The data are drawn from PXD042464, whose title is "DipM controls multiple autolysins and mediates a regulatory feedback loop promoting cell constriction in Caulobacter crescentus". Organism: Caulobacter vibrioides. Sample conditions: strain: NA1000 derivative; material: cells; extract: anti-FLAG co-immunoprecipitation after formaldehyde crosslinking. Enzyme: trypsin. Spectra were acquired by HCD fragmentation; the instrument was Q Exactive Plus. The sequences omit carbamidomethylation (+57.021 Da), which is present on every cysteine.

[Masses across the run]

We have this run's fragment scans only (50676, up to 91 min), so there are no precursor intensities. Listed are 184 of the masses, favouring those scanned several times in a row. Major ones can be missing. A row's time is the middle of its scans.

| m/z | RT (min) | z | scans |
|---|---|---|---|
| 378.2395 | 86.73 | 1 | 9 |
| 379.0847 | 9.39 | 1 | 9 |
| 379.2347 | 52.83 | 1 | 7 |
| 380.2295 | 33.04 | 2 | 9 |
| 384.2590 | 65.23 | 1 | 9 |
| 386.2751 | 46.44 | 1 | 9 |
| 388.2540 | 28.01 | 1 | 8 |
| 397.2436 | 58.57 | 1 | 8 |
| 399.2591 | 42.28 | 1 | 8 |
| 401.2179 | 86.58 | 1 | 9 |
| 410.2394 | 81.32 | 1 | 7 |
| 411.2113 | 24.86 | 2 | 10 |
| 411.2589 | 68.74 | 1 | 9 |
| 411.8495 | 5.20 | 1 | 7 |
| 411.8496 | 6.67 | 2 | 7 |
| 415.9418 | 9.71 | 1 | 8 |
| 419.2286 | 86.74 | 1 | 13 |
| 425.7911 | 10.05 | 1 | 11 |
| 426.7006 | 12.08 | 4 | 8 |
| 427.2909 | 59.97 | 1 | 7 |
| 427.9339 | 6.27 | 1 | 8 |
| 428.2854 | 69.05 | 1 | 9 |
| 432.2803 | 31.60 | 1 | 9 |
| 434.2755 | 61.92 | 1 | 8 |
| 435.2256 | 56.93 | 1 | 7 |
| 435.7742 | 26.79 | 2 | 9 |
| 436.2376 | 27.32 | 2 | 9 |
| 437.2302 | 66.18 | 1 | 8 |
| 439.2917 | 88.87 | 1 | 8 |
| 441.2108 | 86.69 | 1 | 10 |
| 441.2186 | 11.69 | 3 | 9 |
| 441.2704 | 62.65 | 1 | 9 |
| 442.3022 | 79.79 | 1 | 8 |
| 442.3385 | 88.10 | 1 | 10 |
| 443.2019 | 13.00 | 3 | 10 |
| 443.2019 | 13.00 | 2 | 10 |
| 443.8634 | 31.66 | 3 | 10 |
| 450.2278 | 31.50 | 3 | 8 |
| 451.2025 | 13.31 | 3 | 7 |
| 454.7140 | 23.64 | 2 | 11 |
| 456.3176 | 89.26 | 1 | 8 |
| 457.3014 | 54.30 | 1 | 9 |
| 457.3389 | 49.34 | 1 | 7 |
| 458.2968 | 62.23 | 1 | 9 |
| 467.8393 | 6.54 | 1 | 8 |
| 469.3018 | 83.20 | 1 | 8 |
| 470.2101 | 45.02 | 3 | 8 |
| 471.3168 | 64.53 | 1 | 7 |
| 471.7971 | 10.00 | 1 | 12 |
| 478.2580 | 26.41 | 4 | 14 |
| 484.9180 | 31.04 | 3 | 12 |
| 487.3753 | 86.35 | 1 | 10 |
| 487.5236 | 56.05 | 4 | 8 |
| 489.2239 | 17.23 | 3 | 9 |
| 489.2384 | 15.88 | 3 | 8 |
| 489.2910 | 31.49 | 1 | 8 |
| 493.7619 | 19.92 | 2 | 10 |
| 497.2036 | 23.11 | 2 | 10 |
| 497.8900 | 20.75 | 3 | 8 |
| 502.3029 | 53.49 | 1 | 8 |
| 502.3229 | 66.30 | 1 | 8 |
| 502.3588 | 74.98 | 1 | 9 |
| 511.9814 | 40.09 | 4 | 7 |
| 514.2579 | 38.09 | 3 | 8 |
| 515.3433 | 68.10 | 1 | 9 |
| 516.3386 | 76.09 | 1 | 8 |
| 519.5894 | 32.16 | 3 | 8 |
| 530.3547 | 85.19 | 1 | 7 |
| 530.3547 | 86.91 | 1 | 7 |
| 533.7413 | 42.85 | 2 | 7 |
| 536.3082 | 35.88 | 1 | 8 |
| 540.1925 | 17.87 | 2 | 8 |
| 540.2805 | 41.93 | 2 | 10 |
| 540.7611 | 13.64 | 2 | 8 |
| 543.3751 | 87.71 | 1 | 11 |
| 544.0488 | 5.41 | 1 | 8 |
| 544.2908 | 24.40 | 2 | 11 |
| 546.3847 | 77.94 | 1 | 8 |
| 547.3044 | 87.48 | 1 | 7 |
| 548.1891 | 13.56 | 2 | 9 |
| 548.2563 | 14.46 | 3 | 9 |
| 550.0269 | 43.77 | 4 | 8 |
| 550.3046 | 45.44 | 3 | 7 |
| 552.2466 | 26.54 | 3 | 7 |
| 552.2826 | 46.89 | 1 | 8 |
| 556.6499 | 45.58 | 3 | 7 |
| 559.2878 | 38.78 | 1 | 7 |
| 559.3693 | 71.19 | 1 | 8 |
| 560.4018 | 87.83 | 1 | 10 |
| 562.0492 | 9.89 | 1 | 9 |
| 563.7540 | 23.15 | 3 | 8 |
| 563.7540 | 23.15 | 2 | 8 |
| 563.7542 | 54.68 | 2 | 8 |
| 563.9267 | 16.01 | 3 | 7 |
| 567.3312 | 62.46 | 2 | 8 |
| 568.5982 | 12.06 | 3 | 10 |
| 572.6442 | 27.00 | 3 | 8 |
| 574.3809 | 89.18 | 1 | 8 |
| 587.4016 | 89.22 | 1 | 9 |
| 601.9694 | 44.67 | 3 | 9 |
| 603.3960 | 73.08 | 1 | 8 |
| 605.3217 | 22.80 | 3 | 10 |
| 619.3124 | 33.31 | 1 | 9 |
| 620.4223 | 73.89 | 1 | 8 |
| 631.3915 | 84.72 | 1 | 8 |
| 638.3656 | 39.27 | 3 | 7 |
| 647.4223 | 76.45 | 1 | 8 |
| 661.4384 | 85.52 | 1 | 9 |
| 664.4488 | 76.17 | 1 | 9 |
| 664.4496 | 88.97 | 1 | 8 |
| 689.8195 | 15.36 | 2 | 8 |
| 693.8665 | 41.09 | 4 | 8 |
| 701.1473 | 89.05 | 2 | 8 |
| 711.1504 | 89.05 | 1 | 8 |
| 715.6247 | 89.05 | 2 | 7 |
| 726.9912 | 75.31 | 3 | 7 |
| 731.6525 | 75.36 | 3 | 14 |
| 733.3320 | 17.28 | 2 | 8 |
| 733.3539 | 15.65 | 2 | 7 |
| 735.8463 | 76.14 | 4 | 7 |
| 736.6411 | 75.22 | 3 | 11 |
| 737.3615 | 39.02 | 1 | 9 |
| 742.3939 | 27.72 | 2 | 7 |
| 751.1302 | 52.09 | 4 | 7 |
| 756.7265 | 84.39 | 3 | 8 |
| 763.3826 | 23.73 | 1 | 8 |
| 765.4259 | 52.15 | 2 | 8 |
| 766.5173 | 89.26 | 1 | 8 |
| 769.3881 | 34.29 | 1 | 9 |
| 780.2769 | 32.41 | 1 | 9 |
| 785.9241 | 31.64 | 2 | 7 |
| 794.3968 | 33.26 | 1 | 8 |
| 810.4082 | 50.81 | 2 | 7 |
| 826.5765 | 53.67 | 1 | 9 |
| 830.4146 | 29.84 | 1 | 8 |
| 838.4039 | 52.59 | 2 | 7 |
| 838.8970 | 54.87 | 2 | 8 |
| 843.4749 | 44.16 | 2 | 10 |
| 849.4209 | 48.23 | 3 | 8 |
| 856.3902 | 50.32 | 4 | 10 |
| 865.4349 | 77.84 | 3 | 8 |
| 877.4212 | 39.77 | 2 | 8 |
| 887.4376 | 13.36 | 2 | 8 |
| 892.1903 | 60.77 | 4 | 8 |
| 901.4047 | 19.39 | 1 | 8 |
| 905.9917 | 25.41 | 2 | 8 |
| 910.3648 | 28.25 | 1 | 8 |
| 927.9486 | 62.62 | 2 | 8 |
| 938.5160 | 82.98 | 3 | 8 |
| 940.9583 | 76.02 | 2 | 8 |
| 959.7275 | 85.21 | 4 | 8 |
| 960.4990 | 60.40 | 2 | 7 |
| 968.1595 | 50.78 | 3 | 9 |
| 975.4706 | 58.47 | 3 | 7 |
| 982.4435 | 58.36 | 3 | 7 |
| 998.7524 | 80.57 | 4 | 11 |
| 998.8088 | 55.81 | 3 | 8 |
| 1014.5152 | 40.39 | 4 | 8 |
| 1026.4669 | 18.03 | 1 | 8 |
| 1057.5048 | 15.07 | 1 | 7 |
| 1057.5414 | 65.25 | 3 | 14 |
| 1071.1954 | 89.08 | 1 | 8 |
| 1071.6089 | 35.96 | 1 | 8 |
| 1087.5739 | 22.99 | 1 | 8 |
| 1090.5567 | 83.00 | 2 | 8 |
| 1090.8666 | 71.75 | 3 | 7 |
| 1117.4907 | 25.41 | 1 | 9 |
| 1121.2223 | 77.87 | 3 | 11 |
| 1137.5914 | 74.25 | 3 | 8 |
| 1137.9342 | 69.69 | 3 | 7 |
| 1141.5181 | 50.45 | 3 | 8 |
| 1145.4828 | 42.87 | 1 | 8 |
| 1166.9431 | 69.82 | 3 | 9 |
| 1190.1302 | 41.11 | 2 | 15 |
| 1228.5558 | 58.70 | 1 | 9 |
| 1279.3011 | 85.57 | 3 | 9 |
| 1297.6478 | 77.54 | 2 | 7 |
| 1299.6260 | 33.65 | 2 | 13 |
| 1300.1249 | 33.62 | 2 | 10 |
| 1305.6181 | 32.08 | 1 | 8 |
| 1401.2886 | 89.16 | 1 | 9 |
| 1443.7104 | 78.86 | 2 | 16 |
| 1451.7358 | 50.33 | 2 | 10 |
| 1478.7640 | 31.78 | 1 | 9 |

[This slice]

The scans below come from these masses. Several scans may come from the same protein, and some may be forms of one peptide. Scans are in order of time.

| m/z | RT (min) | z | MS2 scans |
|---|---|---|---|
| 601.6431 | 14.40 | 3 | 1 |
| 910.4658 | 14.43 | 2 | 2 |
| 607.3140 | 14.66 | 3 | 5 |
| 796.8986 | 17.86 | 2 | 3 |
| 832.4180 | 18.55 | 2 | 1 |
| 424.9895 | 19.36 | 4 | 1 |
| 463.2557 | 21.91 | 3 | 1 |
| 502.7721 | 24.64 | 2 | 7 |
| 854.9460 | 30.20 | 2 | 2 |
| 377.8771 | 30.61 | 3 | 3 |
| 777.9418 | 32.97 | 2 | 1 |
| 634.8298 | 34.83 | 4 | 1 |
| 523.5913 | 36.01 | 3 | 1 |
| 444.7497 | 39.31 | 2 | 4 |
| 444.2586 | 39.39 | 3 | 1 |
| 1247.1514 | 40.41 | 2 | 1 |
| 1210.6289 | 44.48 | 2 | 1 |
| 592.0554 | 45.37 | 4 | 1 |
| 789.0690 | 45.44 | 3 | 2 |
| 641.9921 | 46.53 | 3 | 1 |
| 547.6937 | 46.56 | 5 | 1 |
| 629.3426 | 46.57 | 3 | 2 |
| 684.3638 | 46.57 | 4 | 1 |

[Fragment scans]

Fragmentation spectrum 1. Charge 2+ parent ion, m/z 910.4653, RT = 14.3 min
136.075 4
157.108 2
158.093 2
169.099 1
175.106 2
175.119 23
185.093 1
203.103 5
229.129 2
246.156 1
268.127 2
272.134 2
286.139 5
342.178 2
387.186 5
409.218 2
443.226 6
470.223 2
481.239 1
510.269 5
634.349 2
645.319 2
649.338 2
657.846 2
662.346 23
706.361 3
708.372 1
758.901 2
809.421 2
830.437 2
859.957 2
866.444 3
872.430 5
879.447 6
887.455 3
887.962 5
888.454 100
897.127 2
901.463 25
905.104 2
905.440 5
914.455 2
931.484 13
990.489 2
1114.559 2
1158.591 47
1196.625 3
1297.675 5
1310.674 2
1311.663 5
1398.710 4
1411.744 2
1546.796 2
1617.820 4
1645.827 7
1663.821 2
Matched peaks: 175.12 (y(1)), 246.16 (y(2)), 409.22 (y(3)), 510.27 (y(4)), 990.49 (y(9)), 1158.59 (y(11)), 657.85 (y(12) 2+), 708.37 (y(13) 2+), 758.90 (y(14) 2+), 1617.82 (y(15)), 809.42 (y(15) 2+), 859.96 (y(16) 2+), 203.10 (b(2)), 662.35 (b(6)), 830.44 (b(8)), 931.48 (b(9)), 1196.63 (b(12)), 1310.67 (b(13)), 706.36 (b(14) 2+), 1645.83 (b(16)), 157.11 (y(1)-H2O), 158.09 (y(1)-NH3), 229.13 (y(2)-NH3), 872.43 (y(8)-NH3), 1297.68 (y(12)-NH3), 649.34 (y(12)-NH3 2+), 1398.71 (y(13)-NH3), 185.09 (b(2)-H2O), 286.14 (b(3)-H2O), 387.19 (b(4)-H2O), 645.32 (b(6)-NH3), 914.46 (b(9)-NH3), 175.11 (a(2)), 634.35 (a(6)), 901.46 (p-H2O 2+), 169.10 (PA internal), 481.24 (PPANT internal), 136.08 (immonium Y)
Match: TTTTTRPATPPANTYAR (firm)
From: Cell division protein DipM (dipM, A0A0H3C9Q9)

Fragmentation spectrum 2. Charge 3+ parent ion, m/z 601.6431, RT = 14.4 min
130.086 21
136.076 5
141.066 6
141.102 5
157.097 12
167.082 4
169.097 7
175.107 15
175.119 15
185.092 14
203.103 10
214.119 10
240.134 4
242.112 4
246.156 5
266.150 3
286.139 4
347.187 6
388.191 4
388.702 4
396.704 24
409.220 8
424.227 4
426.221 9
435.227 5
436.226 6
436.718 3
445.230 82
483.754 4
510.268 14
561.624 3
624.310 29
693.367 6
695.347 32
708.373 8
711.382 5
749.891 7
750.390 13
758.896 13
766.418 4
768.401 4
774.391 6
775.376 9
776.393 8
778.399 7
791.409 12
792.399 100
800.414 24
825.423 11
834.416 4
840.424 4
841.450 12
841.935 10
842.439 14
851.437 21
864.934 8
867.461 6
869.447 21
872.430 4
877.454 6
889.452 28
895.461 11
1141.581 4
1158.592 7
Matched peaks: none
Match: none found

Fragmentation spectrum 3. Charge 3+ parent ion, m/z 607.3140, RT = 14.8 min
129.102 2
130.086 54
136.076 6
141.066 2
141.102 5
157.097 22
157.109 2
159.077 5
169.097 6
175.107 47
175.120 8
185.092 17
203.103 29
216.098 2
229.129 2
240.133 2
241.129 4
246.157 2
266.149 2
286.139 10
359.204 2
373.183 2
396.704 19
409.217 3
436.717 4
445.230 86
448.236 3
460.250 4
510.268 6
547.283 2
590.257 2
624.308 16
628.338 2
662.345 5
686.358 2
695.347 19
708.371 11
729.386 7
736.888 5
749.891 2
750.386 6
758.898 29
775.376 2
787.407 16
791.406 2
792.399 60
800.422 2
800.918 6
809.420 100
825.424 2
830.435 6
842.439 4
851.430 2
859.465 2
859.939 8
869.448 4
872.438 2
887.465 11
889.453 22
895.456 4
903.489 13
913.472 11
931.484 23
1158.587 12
Same neutral mass as scan 1, at another charge and at about the same time. Recurring here: that scan's y(2), y(3), y(4), y(11), y(13) 2+, y(14) 2+, y(15) 2+ and y(16) 2+.
Matched peaks: 175.12 (y(1)), 246.16 (y(2)), 409.22 (y(3)), 510.27 (y(4)), 624.31 (y(5)), 695.35 (y(6)), 792.40 (y(7)), 396.70 (y(7) 2+), 889.45 (y(8)), 445.23 (y(8) 2+), 1158.59 (y(11)), 708.37 (y(13) 2+), 758.90 (y(14) 2+), 809.42 (y(15) 2+), 859.94 (y(16) 2+), 203.10 (b(2)), 662.35 (b(6)), 830.44 (b(8)), 931.48 (b(9)), 157.11 (y(1)-H2O), 229.13 (y(2)-NH3), 775.38 (y(7)-NH3), 436.72 (y(8)-NH3 2+), 749.89 (y(14)-H2O 2+), 750.39 (y(14)-NH3 2+), 800.42 (y(15)-H2O 2+), 851.43 (y(16)-NH3 2+), 185.09 (b(2)-H2O), 286.14 (b(3)-H2O), 913.47 (b(9)-H2O), 175.11 (a(2)), 903.49 (a(9)), 141.10 (PA-CO internal), 169.10 (PA internal), 216.10 (NT internal), 266.15 (PPA internal), 359.20 (TTR internal), 460.25 (TTTR internal), 136.08 (immonium Y)
Match: TTTTTRPATPPANTYAR (firm)
From: Cell division protein DipM (dipM, A0A0H3C9Q9)

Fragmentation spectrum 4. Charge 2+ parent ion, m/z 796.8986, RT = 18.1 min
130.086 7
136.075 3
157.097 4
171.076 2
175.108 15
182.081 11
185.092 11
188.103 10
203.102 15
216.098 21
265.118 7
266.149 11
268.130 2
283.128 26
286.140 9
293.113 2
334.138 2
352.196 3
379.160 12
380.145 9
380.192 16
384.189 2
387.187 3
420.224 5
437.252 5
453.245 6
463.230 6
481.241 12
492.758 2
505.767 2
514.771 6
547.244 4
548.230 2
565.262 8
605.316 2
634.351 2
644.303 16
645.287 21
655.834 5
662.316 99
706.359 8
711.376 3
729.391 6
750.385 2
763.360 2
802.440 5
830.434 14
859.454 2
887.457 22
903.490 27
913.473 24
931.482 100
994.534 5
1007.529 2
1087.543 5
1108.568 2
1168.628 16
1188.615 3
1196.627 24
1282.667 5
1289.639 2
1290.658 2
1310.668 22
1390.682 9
Relative to scan 1, this peptide measures about 227.13 Da lighter. Recurring here: that scan's b(2), b(8), b(9), b(12), b(13) and b(14) 2+. Shifted by that mass: scan 1's y(3) to 182.08 (y(1) here), y(4) to 283.13 (y(2) here), y(9) to 763.36 (y(7) here), y(15) to 1390.68 (y(13) here).
Matched peaks: 182.08 (y(1)), 283.13 (y(2)), 565.26 (y(5)), 662.32 (y(6)), 763.36 (y(7)), 1087.54 (y(10)), 1188.62 (y(11)), 1289.64 (y(12)), 1390.68 (y(13)), 203.10 (b(2)), 830.43 (b(8)), 931.48 (b(9)), 514.77 (b(10) 2+), 1196.63 (b(12)), 1310.67 (b(13)), 655.83 (b(13) 2+), 706.36 (b(14) 2+), 265.12 (y(2)-H2O), 379.16 (y(3)-H2O), 380.15 (y(3)-NH3), 547.24 (y(5)-H2O), 548.23 (y(5)-NH3), 644.30 (y(6)-H2O), 645.29 (y(6)-NH3), 185.09 (b(2)-H2O), 286.14 (b(3)-H2O), 387.19 (b(4)-H2O), 913.47 (b(9)-H2O), 505.77 (b(10)-H2O 2+), 1108.57 (b(11)-NH3), 175.11 (a(2)), 802.44 (a(8)), 903.49 (a(9)), 1168.63 (a(12)), 1282.67 (a(13)), 188.10 (NT-CO internal), 216.10 (NT internal), 266.15 (PPA internal), 380.19 (PPAN internal), 384.19 (PANT internal), 481.24 (PPANT internal), 136.08 (immonium Y)
Match: TTTTTRPATPPANTY (firm)
From: Cell division protein DipM (dipM, A0A0H3C9Q9)

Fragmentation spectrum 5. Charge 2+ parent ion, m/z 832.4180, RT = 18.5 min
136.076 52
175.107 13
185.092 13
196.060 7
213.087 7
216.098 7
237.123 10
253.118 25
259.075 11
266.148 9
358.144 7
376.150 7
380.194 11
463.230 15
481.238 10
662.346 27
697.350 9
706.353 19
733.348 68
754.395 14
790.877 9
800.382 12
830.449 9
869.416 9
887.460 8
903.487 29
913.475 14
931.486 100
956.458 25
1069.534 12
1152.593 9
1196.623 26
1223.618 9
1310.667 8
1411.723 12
Against scan 4, this peptide measures about 71.04 Da heavier. Recurring here: that scan's b(8), b(9), b(12), b(13) and b(14) 2+. Moved by the same mass: scan 4's y(1) to 253.12 (y(2) here), y(6) to 733.35 (y(7) here).
Matched peaks: 253.12 (y(2)), 733.35 (y(7)), 662.35 (b(6)), 830.45 (b(8)), 931.49 (b(9)), 1196.62 (b(12)), 1310.67 (b(13)), 1411.72 (b(14)), 706.35 (b(14) 2+), 185.09 (b(2)-H2O), 913.48 (b(9)-H2O), 697.35 (b(14)-H2O 2+), 175.11 (a(2)), 903.49 (a(9)), 216.10 (NT internal), 266.15 (PPA internal), 380.19 (PPAN internal), 481.24 (PPANT internal), 136.08 (immonium Y)
Match: TTTTTRPATPPANTYA (good)
From: Cell division protein DipM (dipM, A0A0H3C9Q9)

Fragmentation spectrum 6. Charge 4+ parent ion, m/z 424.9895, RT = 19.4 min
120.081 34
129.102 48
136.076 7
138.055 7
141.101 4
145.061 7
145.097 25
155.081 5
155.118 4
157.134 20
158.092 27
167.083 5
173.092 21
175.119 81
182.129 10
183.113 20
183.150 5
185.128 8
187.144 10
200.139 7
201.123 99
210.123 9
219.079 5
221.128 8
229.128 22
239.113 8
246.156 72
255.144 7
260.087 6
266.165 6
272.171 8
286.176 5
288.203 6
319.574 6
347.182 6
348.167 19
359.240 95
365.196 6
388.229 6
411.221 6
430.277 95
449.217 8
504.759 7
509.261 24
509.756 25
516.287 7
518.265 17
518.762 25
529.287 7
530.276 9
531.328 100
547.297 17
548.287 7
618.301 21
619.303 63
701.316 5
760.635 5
Matched peaks: 175.12 (y(1)), 246.16 (y(2)), 359.24 (y(3)), 430.28 (y(4)), 531.33 (y(5)), 266.17 (y(5) 2+), 365.20 (b(3)), 158.09 (y(1)-NH3), 229.13 (y(2)-NH3), 210.12 (b(2)-H2O), 347.18 (b(3)-H2O), 348.17 (b(3)-NH3), 449.22 (b(4)-NH3), 547.30 (b(5)-H2O), 548.29 (b(5)-NH3), 518.27 (b(10)-H2O 2+), 200.14 (a(2)), 145.06 (SG internal), 145.10 (TA-CO internal), 155.08 (TA-H2O internal), 157.13 (AI-CO internal), 173.09 (TA internal), 183.11 (TV-H2O internal), 185.13 (AI internal), 201.12 (TV internal), 239.11 (HT internal), 260.09 (SGD internal), 286.18 (LTA internal)
Match: QVHTVKSGDTLTAIAR (good)
From: Cell division protein DipM (dipM, A0A0H3C9Q9)

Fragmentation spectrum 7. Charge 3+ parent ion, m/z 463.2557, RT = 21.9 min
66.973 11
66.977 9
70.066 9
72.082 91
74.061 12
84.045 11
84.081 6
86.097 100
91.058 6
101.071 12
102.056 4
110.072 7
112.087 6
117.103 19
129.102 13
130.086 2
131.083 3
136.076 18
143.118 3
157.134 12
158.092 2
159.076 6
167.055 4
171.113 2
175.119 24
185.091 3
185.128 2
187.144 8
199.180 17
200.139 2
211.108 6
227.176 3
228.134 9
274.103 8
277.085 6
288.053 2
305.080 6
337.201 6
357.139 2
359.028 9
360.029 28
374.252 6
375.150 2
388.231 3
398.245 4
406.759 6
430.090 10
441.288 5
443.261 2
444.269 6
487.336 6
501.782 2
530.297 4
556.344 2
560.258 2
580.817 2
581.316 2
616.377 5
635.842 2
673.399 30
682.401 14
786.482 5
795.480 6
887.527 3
Matched peaks: 175.12 (y(1)), 374.25 (y(3)), 487.34 (y(4)), 616.38 (y(5)), 673.40 (y(6)), 337.20 (y(6) 2+), 786.48 (y(7)), 887.53 (y(8)), 444.27 (y(8) 2+), 501.78 (y(9) 2+), 530.30 (y(10) 2+), 580.82 (y(11) 2+), 228.13 (b(2)), 158.09 (y(1)-NH3), 635.84 (y(12)-H2O 2+), 211.11 (b(2)-NH3), 200.14 (a(2)), 131.08 (TG-CO internal), 143.12 (LG-CO internal), 157.13 (IA-CO internal), 159.08 (TG internal), 171.11 (LG internal), 185.13 (IA internal), 274.10 (TGD internal), 375.15 (TGDT internal), 72.08 (immonium V), 74.06 (immonium T), 84.05 (immonium E-H2O), 84.08 (immonium K-NH3), 86.10 (immonium L/I), 101.07 (immonium Q), 102.06 (immonium E), 112.09 (immonium R-NH3), 581.32 (y(11) 2+ iso1)
Match: VQTGDTLGEIAKR (firm)
From: Cell division protein DipM (dipM, A0A0H3C9Q9)

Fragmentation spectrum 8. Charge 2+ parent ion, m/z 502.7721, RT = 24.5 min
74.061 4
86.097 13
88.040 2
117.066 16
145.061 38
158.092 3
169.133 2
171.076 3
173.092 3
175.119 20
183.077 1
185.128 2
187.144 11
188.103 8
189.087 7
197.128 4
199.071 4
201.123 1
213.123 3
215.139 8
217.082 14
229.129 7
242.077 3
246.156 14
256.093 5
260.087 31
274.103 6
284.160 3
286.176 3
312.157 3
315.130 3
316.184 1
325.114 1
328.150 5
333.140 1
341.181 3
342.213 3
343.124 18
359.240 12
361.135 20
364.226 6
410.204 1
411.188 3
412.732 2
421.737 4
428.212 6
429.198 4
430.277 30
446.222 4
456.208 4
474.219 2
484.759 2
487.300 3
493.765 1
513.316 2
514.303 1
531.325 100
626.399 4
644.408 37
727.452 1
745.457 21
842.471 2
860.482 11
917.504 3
Relative to scan 6, this peptide measures about 692.40 Da lighter. The peaks in common include scan 6's y(1), y(2), y(3), y(4) and y(5).
Matched peaks: 175.12 (y(1)), 246.16 (y(2)), 359.24 (y(3)), 430.28 (y(4)), 531.33 (y(5)), 644.41 (y(6)), 745.46 (y(7)), 860.48 (y(8)), 917.50 (y(9)), 145.06 (b(2)), 260.09 (b(3)), 361.14 (b(4)), 474.22 (b(5)), 158.09 (y(1)-NH3), 229.13 (y(2)-NH3), 342.21 (y(3)-NH3), 513.32 (y(5)-H2O), 514.30 (y(5)-NH3), 626.40 (y(6)-H2O), 727.45 (y(7)-H2O), 364.23 (y(7)-H2O 2+), 842.47 (y(8)-H2O), 421.74 (y(8)-H2O 2+), 242.08 (b(3)-H2O), 343.12 (b(4)-H2O), 456.21 (b(5)-H2O), 117.07 (a(2)), 333.14 (a(4)), 446.22 (a(5)), 493.77 (p-H2O 2+), 173.09 (TA internal), 185.13 (AI internal), 187.14 (TL-CO internal), 189.09 (DT-CO internal), 197.13 (TL-H2O internal), 199.07 (DT-H2O internal), 215.14 (TL internal), 217.08 (DT internal), 256.09 (GDT-H2O internal), 274.10 (GDT internal), 286.18 (LTA internal), 316.18 (TLT internal), 74.06 (immonium T), 86.10 (immonium L/I), 88.04 (immonium D)
Match: SGDTLTAIAR (firm)
From: Cell division protein DipM (dipM, A0A0H3C9Q9)

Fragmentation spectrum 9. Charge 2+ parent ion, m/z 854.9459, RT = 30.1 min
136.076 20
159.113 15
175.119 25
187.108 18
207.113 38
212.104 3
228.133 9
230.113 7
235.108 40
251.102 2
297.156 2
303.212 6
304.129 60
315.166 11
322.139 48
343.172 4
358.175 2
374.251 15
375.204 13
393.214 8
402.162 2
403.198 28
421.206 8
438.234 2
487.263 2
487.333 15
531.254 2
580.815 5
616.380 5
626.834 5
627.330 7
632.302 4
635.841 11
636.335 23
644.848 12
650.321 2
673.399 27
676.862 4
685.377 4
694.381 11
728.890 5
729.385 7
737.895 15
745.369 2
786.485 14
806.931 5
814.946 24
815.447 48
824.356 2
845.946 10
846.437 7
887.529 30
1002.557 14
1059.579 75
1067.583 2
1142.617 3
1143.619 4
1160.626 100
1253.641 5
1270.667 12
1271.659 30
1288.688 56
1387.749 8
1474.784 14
Compared with scan 7, this peptide measures about 321.13 Da heavier. The peaks in common include that scan's y(1), y(3), y(4), y(5), y(6), y(7), y(8) and y(11) 2+.
Matched peaks: 175.12 (y(1)), 303.21 (y(2)), 374.25 (y(3)), 487.33 (y(4)), 616.38 (y(5)), 673.40 (y(6)), 786.49 (y(7)), 887.53 (y(8)), 1002.56 (y(9)), 1059.58 (y(10)), 1160.63 (y(11)), 580.82 (y(11) 2+), 1288.69 (y(12)), 644.85 (y(12) 2+), 1387.75 (y(13)), 694.38 (y(13) 2+), 1474.78 (y(14)), 737.90 (y(14) 2+), 235.11 (b(2)), 322.14 (b(3)), 421.21 (b(4)), 650.32 (b(6)), 1142.62 (y(11)-H2O), 1270.67 (y(12)-H2O), 1271.66 (y(12)-NH3), 635.84 (y(12)-H2O 2+), 636.34 (y(12)-NH3 2+), 685.38 (y(13)-H2O 2+), 728.89 (y(14)-H2O 2+), 729.39 (y(14)-NH3 2+), 304.13 (b(3)-H2O), 403.20 (b(4)-H2O), 531.25 (b(5)-H2O), 632.30 (b(6)-H2O), 207.11 (a(2)), 393.21 (a(4)), 845.95 (p-H2O 2+), 846.44 (p-NH3 2+), 159.11 (SV-CO internal), 187.11 (SV internal), 212.10 (QT-H2O internal), 228.13 (VQ internal), 230.11 (QT internal), 251.10 (YS internal), 297.16 (SVQ-H2O internal), 315.17 (SVQ internal), 402.16 (QTGD internal), 136.08 (immonium Y)
Match: AYSVQTGDTLGEIAKR (firm)
From: Cell division protein DipM (dipM, A0A0H3C9Q9)

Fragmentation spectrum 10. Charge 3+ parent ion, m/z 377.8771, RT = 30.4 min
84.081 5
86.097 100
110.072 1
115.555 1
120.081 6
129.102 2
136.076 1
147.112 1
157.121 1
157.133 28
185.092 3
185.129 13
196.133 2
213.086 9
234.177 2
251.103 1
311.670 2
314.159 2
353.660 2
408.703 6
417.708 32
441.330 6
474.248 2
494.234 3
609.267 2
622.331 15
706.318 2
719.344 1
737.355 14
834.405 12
Matched peaks: 147.11 (y(1)), 622.33 (y(5)), 311.67 (y(5) 2+), 737.36 (y(6)), 834.41 (y(7)), 417.71 (y(7) 2+), 474.25 (y(8) 2+), 185.13 (b(2)), 129.10 (y(1)-H2O), 719.34 (y(6)-H2O), 408.70 (y(7)-H2O 2+), 157.13 (a(2)), 185.09 (PD-CO internal), 213.09 (PD internal), 84.08 (immonium K-NH3), 86.10 (immonium L/I), 120.08 (immonium F)
Match: IALPDGFRDK (firm)
From: Cell division protein DipM (dipM, A0A0H3C9Q9)

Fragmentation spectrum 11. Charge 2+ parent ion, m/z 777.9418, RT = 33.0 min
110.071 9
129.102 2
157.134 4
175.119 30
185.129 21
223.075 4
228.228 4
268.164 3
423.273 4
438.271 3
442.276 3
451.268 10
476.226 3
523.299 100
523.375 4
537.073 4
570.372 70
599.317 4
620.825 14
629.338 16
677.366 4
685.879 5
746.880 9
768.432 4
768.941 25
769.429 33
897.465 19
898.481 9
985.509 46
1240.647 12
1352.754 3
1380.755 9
Compared with scan 10, this peptide measures about 423.26 Da heavier. Recurring here: scan 10's b(2). Shifted by that mass, divided by the ion's charge: that scan's y(1) to 570.37 (y(5) here), y(5) 2+ to 523.30 (y(9) 2+ here), y(7) 2+ to 629.34 (y(11) 2+ here), y(8) 2+ to 685.88 (y(12) 2+ here).
Matched peaks: 175.12 (y(1)), 442.28 (y(4)), 570.37 (y(5)), 523.30 (y(9) 2+), 629.34 (y(11) 2+), 685.88 (y(12) 2+), 185.13 (b(2)), 985.51 (b(9)), 1380.76 (b(13)), 1240.65 (y(11)-NH3), 620.83 (y(11)-NH3 2+), 1352.75 (y(12)-H2O), 677.37 (y(12)-NH3 2+), 157.13 (a(2)), 768.94 (p-H2O 2+), 769.43 (p-NH3 2+), 268.16 (GPI internal), 476.23 (DGFR internal)
Match: IALPDGFRDKGPIR (good)
From: Cell division protein DipM (dipM, A0A0H3C9Q9)

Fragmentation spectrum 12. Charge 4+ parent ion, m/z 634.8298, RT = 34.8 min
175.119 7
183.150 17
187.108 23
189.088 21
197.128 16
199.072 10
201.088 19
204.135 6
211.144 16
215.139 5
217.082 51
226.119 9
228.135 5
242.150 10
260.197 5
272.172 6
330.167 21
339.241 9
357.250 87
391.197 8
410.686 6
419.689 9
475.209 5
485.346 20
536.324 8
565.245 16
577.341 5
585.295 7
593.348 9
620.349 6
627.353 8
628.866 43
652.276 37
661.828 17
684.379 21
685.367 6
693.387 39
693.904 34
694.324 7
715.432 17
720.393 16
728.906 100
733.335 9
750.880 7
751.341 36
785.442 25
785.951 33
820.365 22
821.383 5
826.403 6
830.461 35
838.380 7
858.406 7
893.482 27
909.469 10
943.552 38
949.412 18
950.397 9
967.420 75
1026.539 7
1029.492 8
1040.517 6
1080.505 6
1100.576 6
Matched peaks: 260.20 (y(2)), 357.25 (y(3)), 485.35 (y(4)), 715.43 (y(6)), 830.46 (y(7)), 943.55 (y(8)), 536.32 (y(9) 2+), 593.35 (y(10) 2+), 628.87 (y(11) 2+), 693.39 (y(12) 2+), 728.91 (y(13) 2+), 785.44 (y(14) 2+), 893.48 (y(16) 2+), 565.25 (b(4)), 652.28 (b(5)), 751.34 (b(6)), 838.38 (b(7)), 419.69 (b(7) 2+), 967.42 (b(8)), 1080.51 (b(9)), 733.34 (b(13) 2+), 339.24 (y(3)-H2O), 620.35 (y(11)-NH3 2+), 684.38 (y(12)-H2O 2+), 720.39 (y(13)-NH3 2+), 820.37 (b(7)-H2O), 410.69 (b(7)-H2O 2+), 949.41 (b(8)-H2O), 950.40 (b(8)-NH3), 475.21 (b(8)-H2O 2+), 183.15 (PL-CO internal), 187.11 (SV internal), 189.09 (SE-CO internal), 199.07 (SE-H2O internal), 201.09 (AE internal), 211.14 (PL internal), 217.08 (SE internal), 330.17 (SEL internal), 785.95 (y(14) 2+ iso1)
Match: (+43.01)-KFDMSVSELAEANKLDTEKPLK (tentative)
From: Cell division protein DipM (dipM, A0A0H3C9Q9), if the peptide is right

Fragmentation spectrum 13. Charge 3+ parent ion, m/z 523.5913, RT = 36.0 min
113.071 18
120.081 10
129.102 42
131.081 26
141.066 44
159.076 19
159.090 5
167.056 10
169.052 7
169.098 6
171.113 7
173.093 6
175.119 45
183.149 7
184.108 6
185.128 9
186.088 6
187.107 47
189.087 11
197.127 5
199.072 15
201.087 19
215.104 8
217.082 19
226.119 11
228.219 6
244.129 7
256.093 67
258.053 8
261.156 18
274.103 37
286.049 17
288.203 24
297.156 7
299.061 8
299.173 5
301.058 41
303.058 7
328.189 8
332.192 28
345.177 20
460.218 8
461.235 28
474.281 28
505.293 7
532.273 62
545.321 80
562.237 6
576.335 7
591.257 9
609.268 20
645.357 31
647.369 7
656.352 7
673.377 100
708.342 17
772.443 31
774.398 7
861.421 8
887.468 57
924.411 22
Matched peaks: 261.16 (y(2)), 131.08 (y(2) 2+), 332.19 (y(3)), 461.24 (y(4)), 532.27 (y(5)), 645.36 (y(6)), 774.40 (y(7)), 861.42 (y(8)), 609.27 (b(5)), 708.34 (b(6)), 924.41 (b(8)), 129.10 (y(1)-H2O), 244.13 (y(2)-NH3), 591.26 (b(5)-H2O), 120.08 (immonium F)
Match: KFDMSVSELAEANK (firm)
From: Cell division protein DipM (dipM, A0A0H3C9Q9)
Likely co-fragmented peptide: GTDVQAWIR (2+, m/z 523.27): 159.08 (b(2)), 175.12 (y(1)), 274.10 (b(3)), 288.20 (y(2)), 474.28 (y(3)), 545.32 (y(4)), 673.38 (y(5)), 772.44 (y(6)), 887.47 (y(7))

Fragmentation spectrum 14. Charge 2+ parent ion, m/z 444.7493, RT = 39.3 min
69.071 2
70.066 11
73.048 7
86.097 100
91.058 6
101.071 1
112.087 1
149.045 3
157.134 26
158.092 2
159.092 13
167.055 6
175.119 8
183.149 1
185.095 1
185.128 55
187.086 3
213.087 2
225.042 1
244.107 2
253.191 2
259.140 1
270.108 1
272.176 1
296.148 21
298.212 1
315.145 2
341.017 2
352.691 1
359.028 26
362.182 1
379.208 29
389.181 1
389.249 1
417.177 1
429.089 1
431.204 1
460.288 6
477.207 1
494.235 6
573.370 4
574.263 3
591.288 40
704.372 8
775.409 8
Compared with scan 10, the neutral mass is about 243.13 Da lighter. Recurring here: that scan's b(2). Moved by the same mass, divided by the ion's charge: scan 10's y(5) to 379.21 (y(3) here), y(6) to 494.24 (y(4) here), y(7) to 591.29 (y(5) here), y(7) 2+ to 296.15 (y(5) 2+ here), y(8) 2+ to 352.69 (y(6) 2+ here).
Matched peaks: 175.12 (y(1)), 379.21 (y(3)), 494.24 (y(4)), 591.29 (y(5)), 296.15 (y(5) 2+), 704.37 (y(6)), 352.69 (y(6) 2+), 775.41 (y(7)), 185.13 (b(2)), 298.21 (b(3)), 158.09 (y(1)-NH3), 362.18 (y(3)-NH3), 477.21 (y(4)-NH3), 574.26 (y(5)-NH3), 157.13 (a(2)), 213.09 (PD internal), 270.11 (PDG internal), 417.18 (PDGF internal), 70.07 (immonium P), 86.10 (immonium L/I), 112.09 (immonium R-NH3)
Match: IALPDGFR (firm)
From: Cell division protein DipM (dipM, A0A0H3C9Q9)

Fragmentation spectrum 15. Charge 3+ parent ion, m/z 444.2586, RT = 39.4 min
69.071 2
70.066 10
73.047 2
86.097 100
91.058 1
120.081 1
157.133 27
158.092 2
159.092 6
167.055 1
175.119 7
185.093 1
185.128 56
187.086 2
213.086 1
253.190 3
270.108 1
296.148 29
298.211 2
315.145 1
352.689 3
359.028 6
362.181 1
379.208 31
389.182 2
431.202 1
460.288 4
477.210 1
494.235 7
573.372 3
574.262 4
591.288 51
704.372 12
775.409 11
Matched peaks: 175.12 (y(1)), 379.21 (y(3)), 494.24 (y(4)), 591.29 (y(5)), 296.15 (y(5) 2+), 704.37 (y(6)), 352.69 (y(6) 2+), 775.41 (y(7)), 158.09 (y(1)-NH3), 362.18 (y(3)-NH3), 477.21 (y(4)-NH3), 574.26 (y(5)-NH3), 157.13 (IA-CO internal), 185.09 (PD-CO internal), 185.13 (IA internal), 213.09 (PD internal), 270.11 (PDG internal), 298.21 (IAL internal), 70.07 (immonium P), 86.10 (immonium L/I), 120.08 (immonium F)
Match: KGQKIALPDGFR with an M+1 precursor (firm)
From: Cell division protein DipM (dipM, A0A0H3C9Q9)

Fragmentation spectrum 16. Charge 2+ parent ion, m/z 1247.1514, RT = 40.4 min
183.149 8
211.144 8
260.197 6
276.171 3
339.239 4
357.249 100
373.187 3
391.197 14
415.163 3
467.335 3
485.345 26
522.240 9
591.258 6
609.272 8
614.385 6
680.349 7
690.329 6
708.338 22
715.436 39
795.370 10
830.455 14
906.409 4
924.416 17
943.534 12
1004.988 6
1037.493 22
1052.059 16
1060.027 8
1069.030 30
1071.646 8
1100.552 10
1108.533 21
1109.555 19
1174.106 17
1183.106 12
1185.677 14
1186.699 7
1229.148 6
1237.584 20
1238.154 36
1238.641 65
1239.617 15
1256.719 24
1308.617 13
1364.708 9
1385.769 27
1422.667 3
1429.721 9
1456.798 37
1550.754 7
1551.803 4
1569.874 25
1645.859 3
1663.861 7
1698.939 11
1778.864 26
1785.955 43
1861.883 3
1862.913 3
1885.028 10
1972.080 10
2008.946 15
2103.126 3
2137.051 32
Compared with scan 13, this peptide measures about 924.54 Da heavier. The peaks in common include that scan's b(5), b(6) and b(8). Moved by the same mass: that scan's y(2) to 1185.68 (y(10) here), y(3) to 1256.72 (y(11) here), y(4) to 1385.77 (y(12) here), y(5) to 1456.80 (y(13) here), y(6) to 1569.87 (y(14) here).
Matched peaks: 260.20 (y(2)), 357.25 (y(3)), 485.35 (y(4)), 614.39 (y(5)), 715.44 (y(6)), 830.46 (y(7)), 943.53 (y(8)), 1071.65 (y(9)), 1185.68 (y(10)), 1256.72 (y(11)), 1385.77 (y(12)), 1456.80 (y(13)), 1569.87 (y(14)), 1698.94 (y(15)), 1785.96 (y(16)), 1885.03 (y(17)), 1972.08 (y(18)), 2103.13 (y(19)), 1052.06 (y(19) 2+), 1109.56 (y(20) 2+), 1183.11 (y(21) 2+), 276.17 (b(2)), 391.20 (b(3)), 522.24 (b(4)), 609.27 (b(5)), 708.34 (b(6)), 795.37 (b(7)), 924.42 (b(8)), 1037.49 (b(9)), 1108.53 (b(10)), 1237.58 (b(11)), 1308.62 (b(12)), 1422.67 (b(13)), 1550.75 (b(14)), 1663.86 (b(15)), 1778.86 (b(16)), 2008.95 (b(18)), 1004.99 (b(18) 2+), 2137.05 (b(19)), 1069.03 (b(19) 2+), 1174.11 (b(21) 2+), 339.24 (y(3)-H2O), 467.34 (y(4)-H2O), 1100.55 (y(20)-H2O 2+), 373.19 (b(3)-H2O), 591.26 (b(5)-H2O), 690.33 (b(6)-H2O), 906.41 (b(8)-H2O), 1861.88 (b(17)-H2O), 1862.91 (b(17)-NH3), 1060.03 (b(19)-H2O 2+), 680.35 (a(6)), 1238.15 (p-H2O 2+), 1238.64 (p-NH3 2+), 183.15 (PL-CO internal), 211.14 (PL internal)
Match: KFDMSVSELAEANKLDTEKPLK (firm)
From: Cell division protein DipM (dipM, A0A0H3C9Q9)

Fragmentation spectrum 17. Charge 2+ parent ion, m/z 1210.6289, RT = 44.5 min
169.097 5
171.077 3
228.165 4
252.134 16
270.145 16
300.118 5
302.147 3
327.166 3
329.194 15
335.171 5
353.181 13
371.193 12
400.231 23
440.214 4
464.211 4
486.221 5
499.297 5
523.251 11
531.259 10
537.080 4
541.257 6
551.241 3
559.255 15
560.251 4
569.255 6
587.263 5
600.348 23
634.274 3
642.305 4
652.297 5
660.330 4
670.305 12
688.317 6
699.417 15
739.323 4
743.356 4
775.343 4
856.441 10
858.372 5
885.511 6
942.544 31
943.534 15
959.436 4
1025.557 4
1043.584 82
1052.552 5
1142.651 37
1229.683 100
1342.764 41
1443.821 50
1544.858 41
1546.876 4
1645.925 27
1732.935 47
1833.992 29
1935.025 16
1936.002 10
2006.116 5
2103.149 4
Matched peaks: 329.19 (y(3)), 400.23 (y(4)), 499.30 (y(5)), 600.35 (y(6)), 699.42 (y(7)), 885.51 (y(9)), 942.54 (y(10)), 1043.58 (y(11)), 1142.65 (y(12)), 1229.68 (y(13)), 1342.76 (y(14)), 1443.82 (y(15)), 1544.86 (y(16)), 1645.93 (y(17)), 1732.94 (y(18)), 1833.99 (y(19)), 1935.03 (y(20)), 2006.12 (y(21)), 2103.15 (y(22)), 486.22 (b(5)), 587.26 (b(6)), 688.32 (b(7)), 775.34 (b(8)), 1025.56 (y(11)-H2O), 171.08 (b(2)-H2O), 300.12 (b(3)-H2O), 569.26 (b(6)-H2O), 670.31 (b(7)-H2O), 858.37 (b(9)-H2O), 959.44 (b(10)-H2O), 169.10 (PA internal), 252.13 (PAT-H2O internal), 270.15 (PAT internal), 371.19 (PATT internal)
Match: TSEPATTSTTTLSVTGSVVTVAGPR (firm)
From: Cell division protein DipM (dipM, A0A0H3C9Q9)

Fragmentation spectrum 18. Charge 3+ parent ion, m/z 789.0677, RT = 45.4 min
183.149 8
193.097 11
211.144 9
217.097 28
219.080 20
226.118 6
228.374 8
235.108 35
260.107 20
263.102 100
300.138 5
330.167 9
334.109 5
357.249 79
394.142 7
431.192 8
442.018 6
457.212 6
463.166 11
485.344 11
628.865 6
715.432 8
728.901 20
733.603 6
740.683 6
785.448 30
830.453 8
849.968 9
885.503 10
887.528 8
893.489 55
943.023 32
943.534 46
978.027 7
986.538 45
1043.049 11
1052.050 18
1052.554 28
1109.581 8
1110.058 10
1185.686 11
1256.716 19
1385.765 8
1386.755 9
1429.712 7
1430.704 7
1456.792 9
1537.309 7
Against scan 16, this peptide measures about 128.11 Da lighter. Recurring here: scan 16's y(6), y(7), y(8), y(10), y(11), y(12), y(13) and y(19) 2+. Shifted by that mass, divided by the ion's charge: that scan's b(4) to 394.14 (b(3) here), b(21) 2+ to 1110.06 (b(20) 2+ here).
Matched peaks: 357.25 (y(3)), 485.34 (y(4)), 715.43 (y(6)), 830.45 (y(7)), 943.53 (y(8)), 1185.69 (y(10)), 1256.72 (y(11)), 628.87 (y(11) 2+), 1385.77 (y(12)), 1456.79 (y(13)), 728.90 (y(13) 2+), 785.45 (y(14) 2+), 849.97 (y(15) 2+), 893.49 (y(16) 2+), 943.02 (y(17) 2+), 986.54 (y(18) 2+), 1052.05 (y(19) 2+), 1109.58 (y(20) 2+), 263.10 (b(2)), 394.14 (b(3)), 1110.06 (b(20) 2+), 978.03 (y(18)-NH3 2+), 1043.05 (y(19)-H2O 2+), 463.17 (b(4)-H2O), 235.11 (a(2)), 183.15 (PL-CO internal), 211.14 (PL internal), 219.08 (MS internal), 330.17 (SEL internal), 334.11 (DMS internal), 1052.55 (y(19) 2+ iso1)
Match: FDMSVSELAEANKLDTEKPLK (firm)
From: Cell division protein DipM (dipM, A0A0H3C9Q9)

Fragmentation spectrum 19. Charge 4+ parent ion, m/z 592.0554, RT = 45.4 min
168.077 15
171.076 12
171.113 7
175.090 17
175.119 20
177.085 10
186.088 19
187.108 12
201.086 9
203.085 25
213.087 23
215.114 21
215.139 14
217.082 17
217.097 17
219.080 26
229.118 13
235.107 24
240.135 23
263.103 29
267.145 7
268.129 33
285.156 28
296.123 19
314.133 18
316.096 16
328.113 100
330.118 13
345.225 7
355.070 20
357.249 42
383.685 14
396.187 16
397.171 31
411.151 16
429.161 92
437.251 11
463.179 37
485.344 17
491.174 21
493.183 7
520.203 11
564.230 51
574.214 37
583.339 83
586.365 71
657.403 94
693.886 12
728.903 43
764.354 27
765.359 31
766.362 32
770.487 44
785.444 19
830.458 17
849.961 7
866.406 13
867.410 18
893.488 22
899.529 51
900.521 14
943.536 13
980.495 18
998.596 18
Same neutral mass as scan 18, at another charge and at about the same time. Recurring here: scan 18's y(3), y(4), y(7), y(8), y(13) 2+, y(14) 2+, y(15) 2+ and y(16) 2+.
Matched peaks: 357.25 (y(3)), 485.34 (y(4)), 830.46 (y(7)), 943.54 (y(8)), 728.90 (y(13) 2+), 785.44 (y(14) 2+), 849.96 (y(15) 2+), 893.49 (y(16) 2+), 263.10 (b(2)), 867.41 (b(16)-H2O 2+), 235.11 (a(2))
Match: FDMSVSELAEANKLDTEKPLK (good)
From: Cell division protein DipM (dipM, A0A0H3C9Q9)

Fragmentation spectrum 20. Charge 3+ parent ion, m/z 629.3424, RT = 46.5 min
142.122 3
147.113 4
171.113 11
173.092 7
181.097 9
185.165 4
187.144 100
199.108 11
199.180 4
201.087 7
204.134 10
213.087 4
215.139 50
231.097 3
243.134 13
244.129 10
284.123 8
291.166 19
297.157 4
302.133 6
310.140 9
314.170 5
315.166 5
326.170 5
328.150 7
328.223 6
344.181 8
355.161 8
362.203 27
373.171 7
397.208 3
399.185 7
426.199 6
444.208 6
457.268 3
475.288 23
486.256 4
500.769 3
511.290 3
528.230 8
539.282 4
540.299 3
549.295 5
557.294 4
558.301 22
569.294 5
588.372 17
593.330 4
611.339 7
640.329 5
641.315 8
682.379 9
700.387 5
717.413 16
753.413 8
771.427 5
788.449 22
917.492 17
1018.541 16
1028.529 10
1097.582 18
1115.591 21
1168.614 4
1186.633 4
Matched peaks: 147.11 (y(1)), 204.13 (y(2)), 291.17 (y(3)), 362.20 (y(4)), 475.29 (y(5)), 588.37 (y(6)), 717.41 (y(7)), 788.45 (y(8)), 917.49 (y(9)), 1018.54 (y(10)), 1115.59 (y(11)), 558.30 (y(11) 2+), 1186.63 (y(12)), 215.14 (b(2)), 328.22 (b(3)), 457.27 (b(4)), 700.39 (b(7)), 771.43 (b(8)), 173.09 (y(4)-NH3 2+), 500.77 (y(10)-H2O 2+), 1097.58 (y(11)-H2O), 549.30 (y(11)-H2O 2+), 1168.61 (y(12)-H2O), 540.30 (b(5)-H2O), 611.34 (b(6)-H2O), 682.38 (b(7)-H2O), 753.41 (b(8)-H2O), 187.14 (a(2)), 171.11 (PT-CO internal), 181.10 (PT-H2O internal), 199.11 (PT internal), 201.09 (EA internal), 213.09 (ET-H2O internal), 231.10 (ET internal), 243.13 (IE internal), 244.13 (TAA internal), 284.12 (ETA-H2O internal), 302.13 (ETA internal), 310.14 (PTE-H2O internal), 314.17 (AEI internal), 315.17 (TAAA internal), 326.17 (IET-H2O internal), 328.15 (PTE internal), 344.18 (IET internal), 373.17 (ETAA internal), 399.19 (APTE internal), 528.23 (PTEAE internal), 641.32 (PTEAEI internal)
Match: TIIETAAAPTEAEIIASGK (firm)
From: Cell division protein DipM (dipM, A0A0H3C9Q9)

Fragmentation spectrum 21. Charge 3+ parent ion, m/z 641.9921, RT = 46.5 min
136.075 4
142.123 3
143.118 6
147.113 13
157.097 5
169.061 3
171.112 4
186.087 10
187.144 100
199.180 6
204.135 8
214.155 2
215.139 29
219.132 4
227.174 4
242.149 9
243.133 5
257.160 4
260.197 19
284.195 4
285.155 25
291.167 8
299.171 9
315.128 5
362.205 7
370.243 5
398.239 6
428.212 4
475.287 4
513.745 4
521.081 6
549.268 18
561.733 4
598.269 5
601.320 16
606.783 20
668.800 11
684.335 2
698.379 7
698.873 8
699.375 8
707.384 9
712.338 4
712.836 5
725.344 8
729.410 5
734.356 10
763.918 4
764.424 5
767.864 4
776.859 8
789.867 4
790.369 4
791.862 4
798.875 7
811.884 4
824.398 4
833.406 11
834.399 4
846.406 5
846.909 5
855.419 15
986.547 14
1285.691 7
Matched peaks: 147.11 (y(1)), 204.14 (y(2)), 291.17 (y(3)), 362.21 (y(4)), 475.29 (y(5)), 734.36 (y(15) 2+), 798.88 (y(16) 2+), 855.42 (y(17) 2+), 215.14 (b(2)), 725.34 (y(15)-H2O 2+), 789.87 (y(16)-H2O 2+), 790.37 (y(16)-NH3 2+), 846.41 (y(17)-H2O 2+), 846.91 (y(17)-NH3 2+), 187.14 (a(2))
Match: TIIETAAAPTEAEIIASGK and a calcium ion in place of two protons (+37.947 Da), position not fixed by the fragments (tentative)
From: Cell division protein DipM (dipM, A0A0H3C9Q9), if the peptide is right

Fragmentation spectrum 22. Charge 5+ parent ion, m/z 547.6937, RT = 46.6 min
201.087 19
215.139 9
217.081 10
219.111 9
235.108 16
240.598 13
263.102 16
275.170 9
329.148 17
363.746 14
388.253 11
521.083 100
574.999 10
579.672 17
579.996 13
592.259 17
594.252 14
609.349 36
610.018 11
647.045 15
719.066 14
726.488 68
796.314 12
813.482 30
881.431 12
Relative to scan 18, this peptide measures about 369.25 Da heavier. The peaks in common include scan 18's b(2). Shifted by that mass, divided by the ion's charge: that scan's y(3) to 726.49 (y(7) here), y(11) 2+ to 813.48 (y(15) 2+ here).
Matched peaks: 275.17 (y(3)), 388.25 (y(4)), 726.49 (y(7)), 363.75 (y(7) 2+), 813.48 (y(15) 2+), 609.35 (y(17) 3+), 647.05 (y(18) 3+), 719.07 (y(20) 3+), 263.10 (b(2)), 796.31 (b(7)), 235.11 (a(2)), 201.09 (AE internal), 217.08 (SE internal)
Match: FDMSVSELAEANKLDTEKPLKLGAK (good)
From: Cell division protein DipM (dipM, A0A0H3C9Q9)

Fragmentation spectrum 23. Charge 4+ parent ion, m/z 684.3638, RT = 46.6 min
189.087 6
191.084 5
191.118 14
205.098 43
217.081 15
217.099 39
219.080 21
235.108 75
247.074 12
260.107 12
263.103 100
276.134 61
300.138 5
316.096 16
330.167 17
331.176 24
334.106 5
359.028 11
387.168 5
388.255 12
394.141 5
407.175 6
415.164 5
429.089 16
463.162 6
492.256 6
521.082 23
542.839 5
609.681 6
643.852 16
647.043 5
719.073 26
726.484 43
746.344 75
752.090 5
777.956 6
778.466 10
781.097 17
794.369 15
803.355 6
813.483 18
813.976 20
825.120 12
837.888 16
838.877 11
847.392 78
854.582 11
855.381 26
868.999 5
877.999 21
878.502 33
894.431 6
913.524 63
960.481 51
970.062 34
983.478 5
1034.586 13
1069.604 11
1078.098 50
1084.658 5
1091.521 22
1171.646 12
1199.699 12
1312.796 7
The same neutral mass as scan 22, in a different charge state and at about the same time. Recurring here: scan 22's b(2), y(4), y(7), y(15) 2+, y(18) 3+ and y(20) 3+.
Matched peaks: 388.26 (y(4)), 726.48 (y(7)), 854.58 (y(8)), 1084.66 (y(10)), 542.84 (y(10) 2+), 1199.70 (y(11)), 1312.80 (y(12)), 777.96 (y(14) 2+), 813.48 (y(15) 2+), 878.00 (y(16) 2+), 913.52 (y(17) 2+), 970.06 (y(18) 2+), 647.04 (y(18) 3+), 1034.59 (y(19) 2+), 1078.10 (y(20) 2+), 719.07 (y(20) 3+), 752.09 (y(21) 3+), 781.10 (y(22) 3+), 263.10 (b(2)), 394.14 (b(3)), 869.00 (y(16)-H2O 2+), 463.16 (b(4)-H2O), 235.11 (a(2)), 189.09 (SE-CO internal), 191.08 (MS-CO internal), 217.08 (SE internal), 219.08 (MS internal), 247.07 (DM internal), 316.10 (DMS-H2O internal), 330.17 (SEL internal), 334.11 (DMS internal), 878.50 (y(16) 2+ iso1)
Match: FDMSVSELAEANKLDTEKPLKLGAK (firm)
From: Cell division protein DipM (dipM, A0A0H3C9Q9)

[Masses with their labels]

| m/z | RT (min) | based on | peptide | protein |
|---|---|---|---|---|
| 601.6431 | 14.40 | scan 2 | unassigned | - |
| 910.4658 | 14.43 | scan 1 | TTTTTRPATPPANTYAR | dipM |
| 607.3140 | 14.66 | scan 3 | TTTTTRPATPPANTYAR | dipM |
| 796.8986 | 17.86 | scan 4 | TTTTTRPATPPANTY | dipM |
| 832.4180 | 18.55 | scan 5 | TTTTTRPATPPANTYA | dipM |
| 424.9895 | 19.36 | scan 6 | QVHTVKSGDTLTAIAR | dipM |
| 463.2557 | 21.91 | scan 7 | VQTGDTLGEIAKR | dipM |
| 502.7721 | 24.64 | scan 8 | SGDTLTAIAR | dipM |
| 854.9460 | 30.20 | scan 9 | AYSVQTGDTLGEIAKR | dipM |
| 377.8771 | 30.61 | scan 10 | IALPDGFRDK | dipM |
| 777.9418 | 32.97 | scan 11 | IALPDGFRDKGPIR | dipM |
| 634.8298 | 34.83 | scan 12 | (+43.01)-KFDMSVSELAEANKLDTEKPLK (uncertain) | dipM, if the peptide is right |
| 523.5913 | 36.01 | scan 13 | KFDMSVSELAEANK | dipM |
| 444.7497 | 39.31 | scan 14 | IALPDGFR | dipM |
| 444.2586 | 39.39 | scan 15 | KGQKIALPDGFR with an M+1 precursor | dipM |
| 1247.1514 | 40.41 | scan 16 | KFDMSVSELAEANKLDTEKPLK | dipM |
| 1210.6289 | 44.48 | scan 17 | TSEPATTSTTTLSVTGSVVTVAGPR | dipM |
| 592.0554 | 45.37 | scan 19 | FDMSVSELAEANKLDTEKPLK | dipM |
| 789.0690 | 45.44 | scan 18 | FDMSVSELAEANKLDTEKPLK | dipM |
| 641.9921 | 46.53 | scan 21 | TIIETAAAPTEAEIIASGK + a calcium ion in place of two protons (+37.947 Da) (site open) (only a guess) | dipM, if the peptide is right |
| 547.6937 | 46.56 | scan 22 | FDMSVSELAEANKLDTEKPLKLGAK | dipM |
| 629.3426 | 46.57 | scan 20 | TIIETAAAPTEAEIIASGK | dipM |
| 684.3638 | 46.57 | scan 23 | FDMSVSELAEANKLDTEKPLKLGAK | dipM |

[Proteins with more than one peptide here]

- Scans 1, 3, 4, 5, 6, 7, 8, 9, 10, 11, 13, 14, 15, 16, 17, 18, 19, 20, 22 and 23: 17 peptides of Cell division protein DipM (dipM, A0A0H3C9Q9). These scans cover residues 270-336, 346-361, 383-417 and 461-479 of its 609 residues. Scans 12 and 21 may belong here too.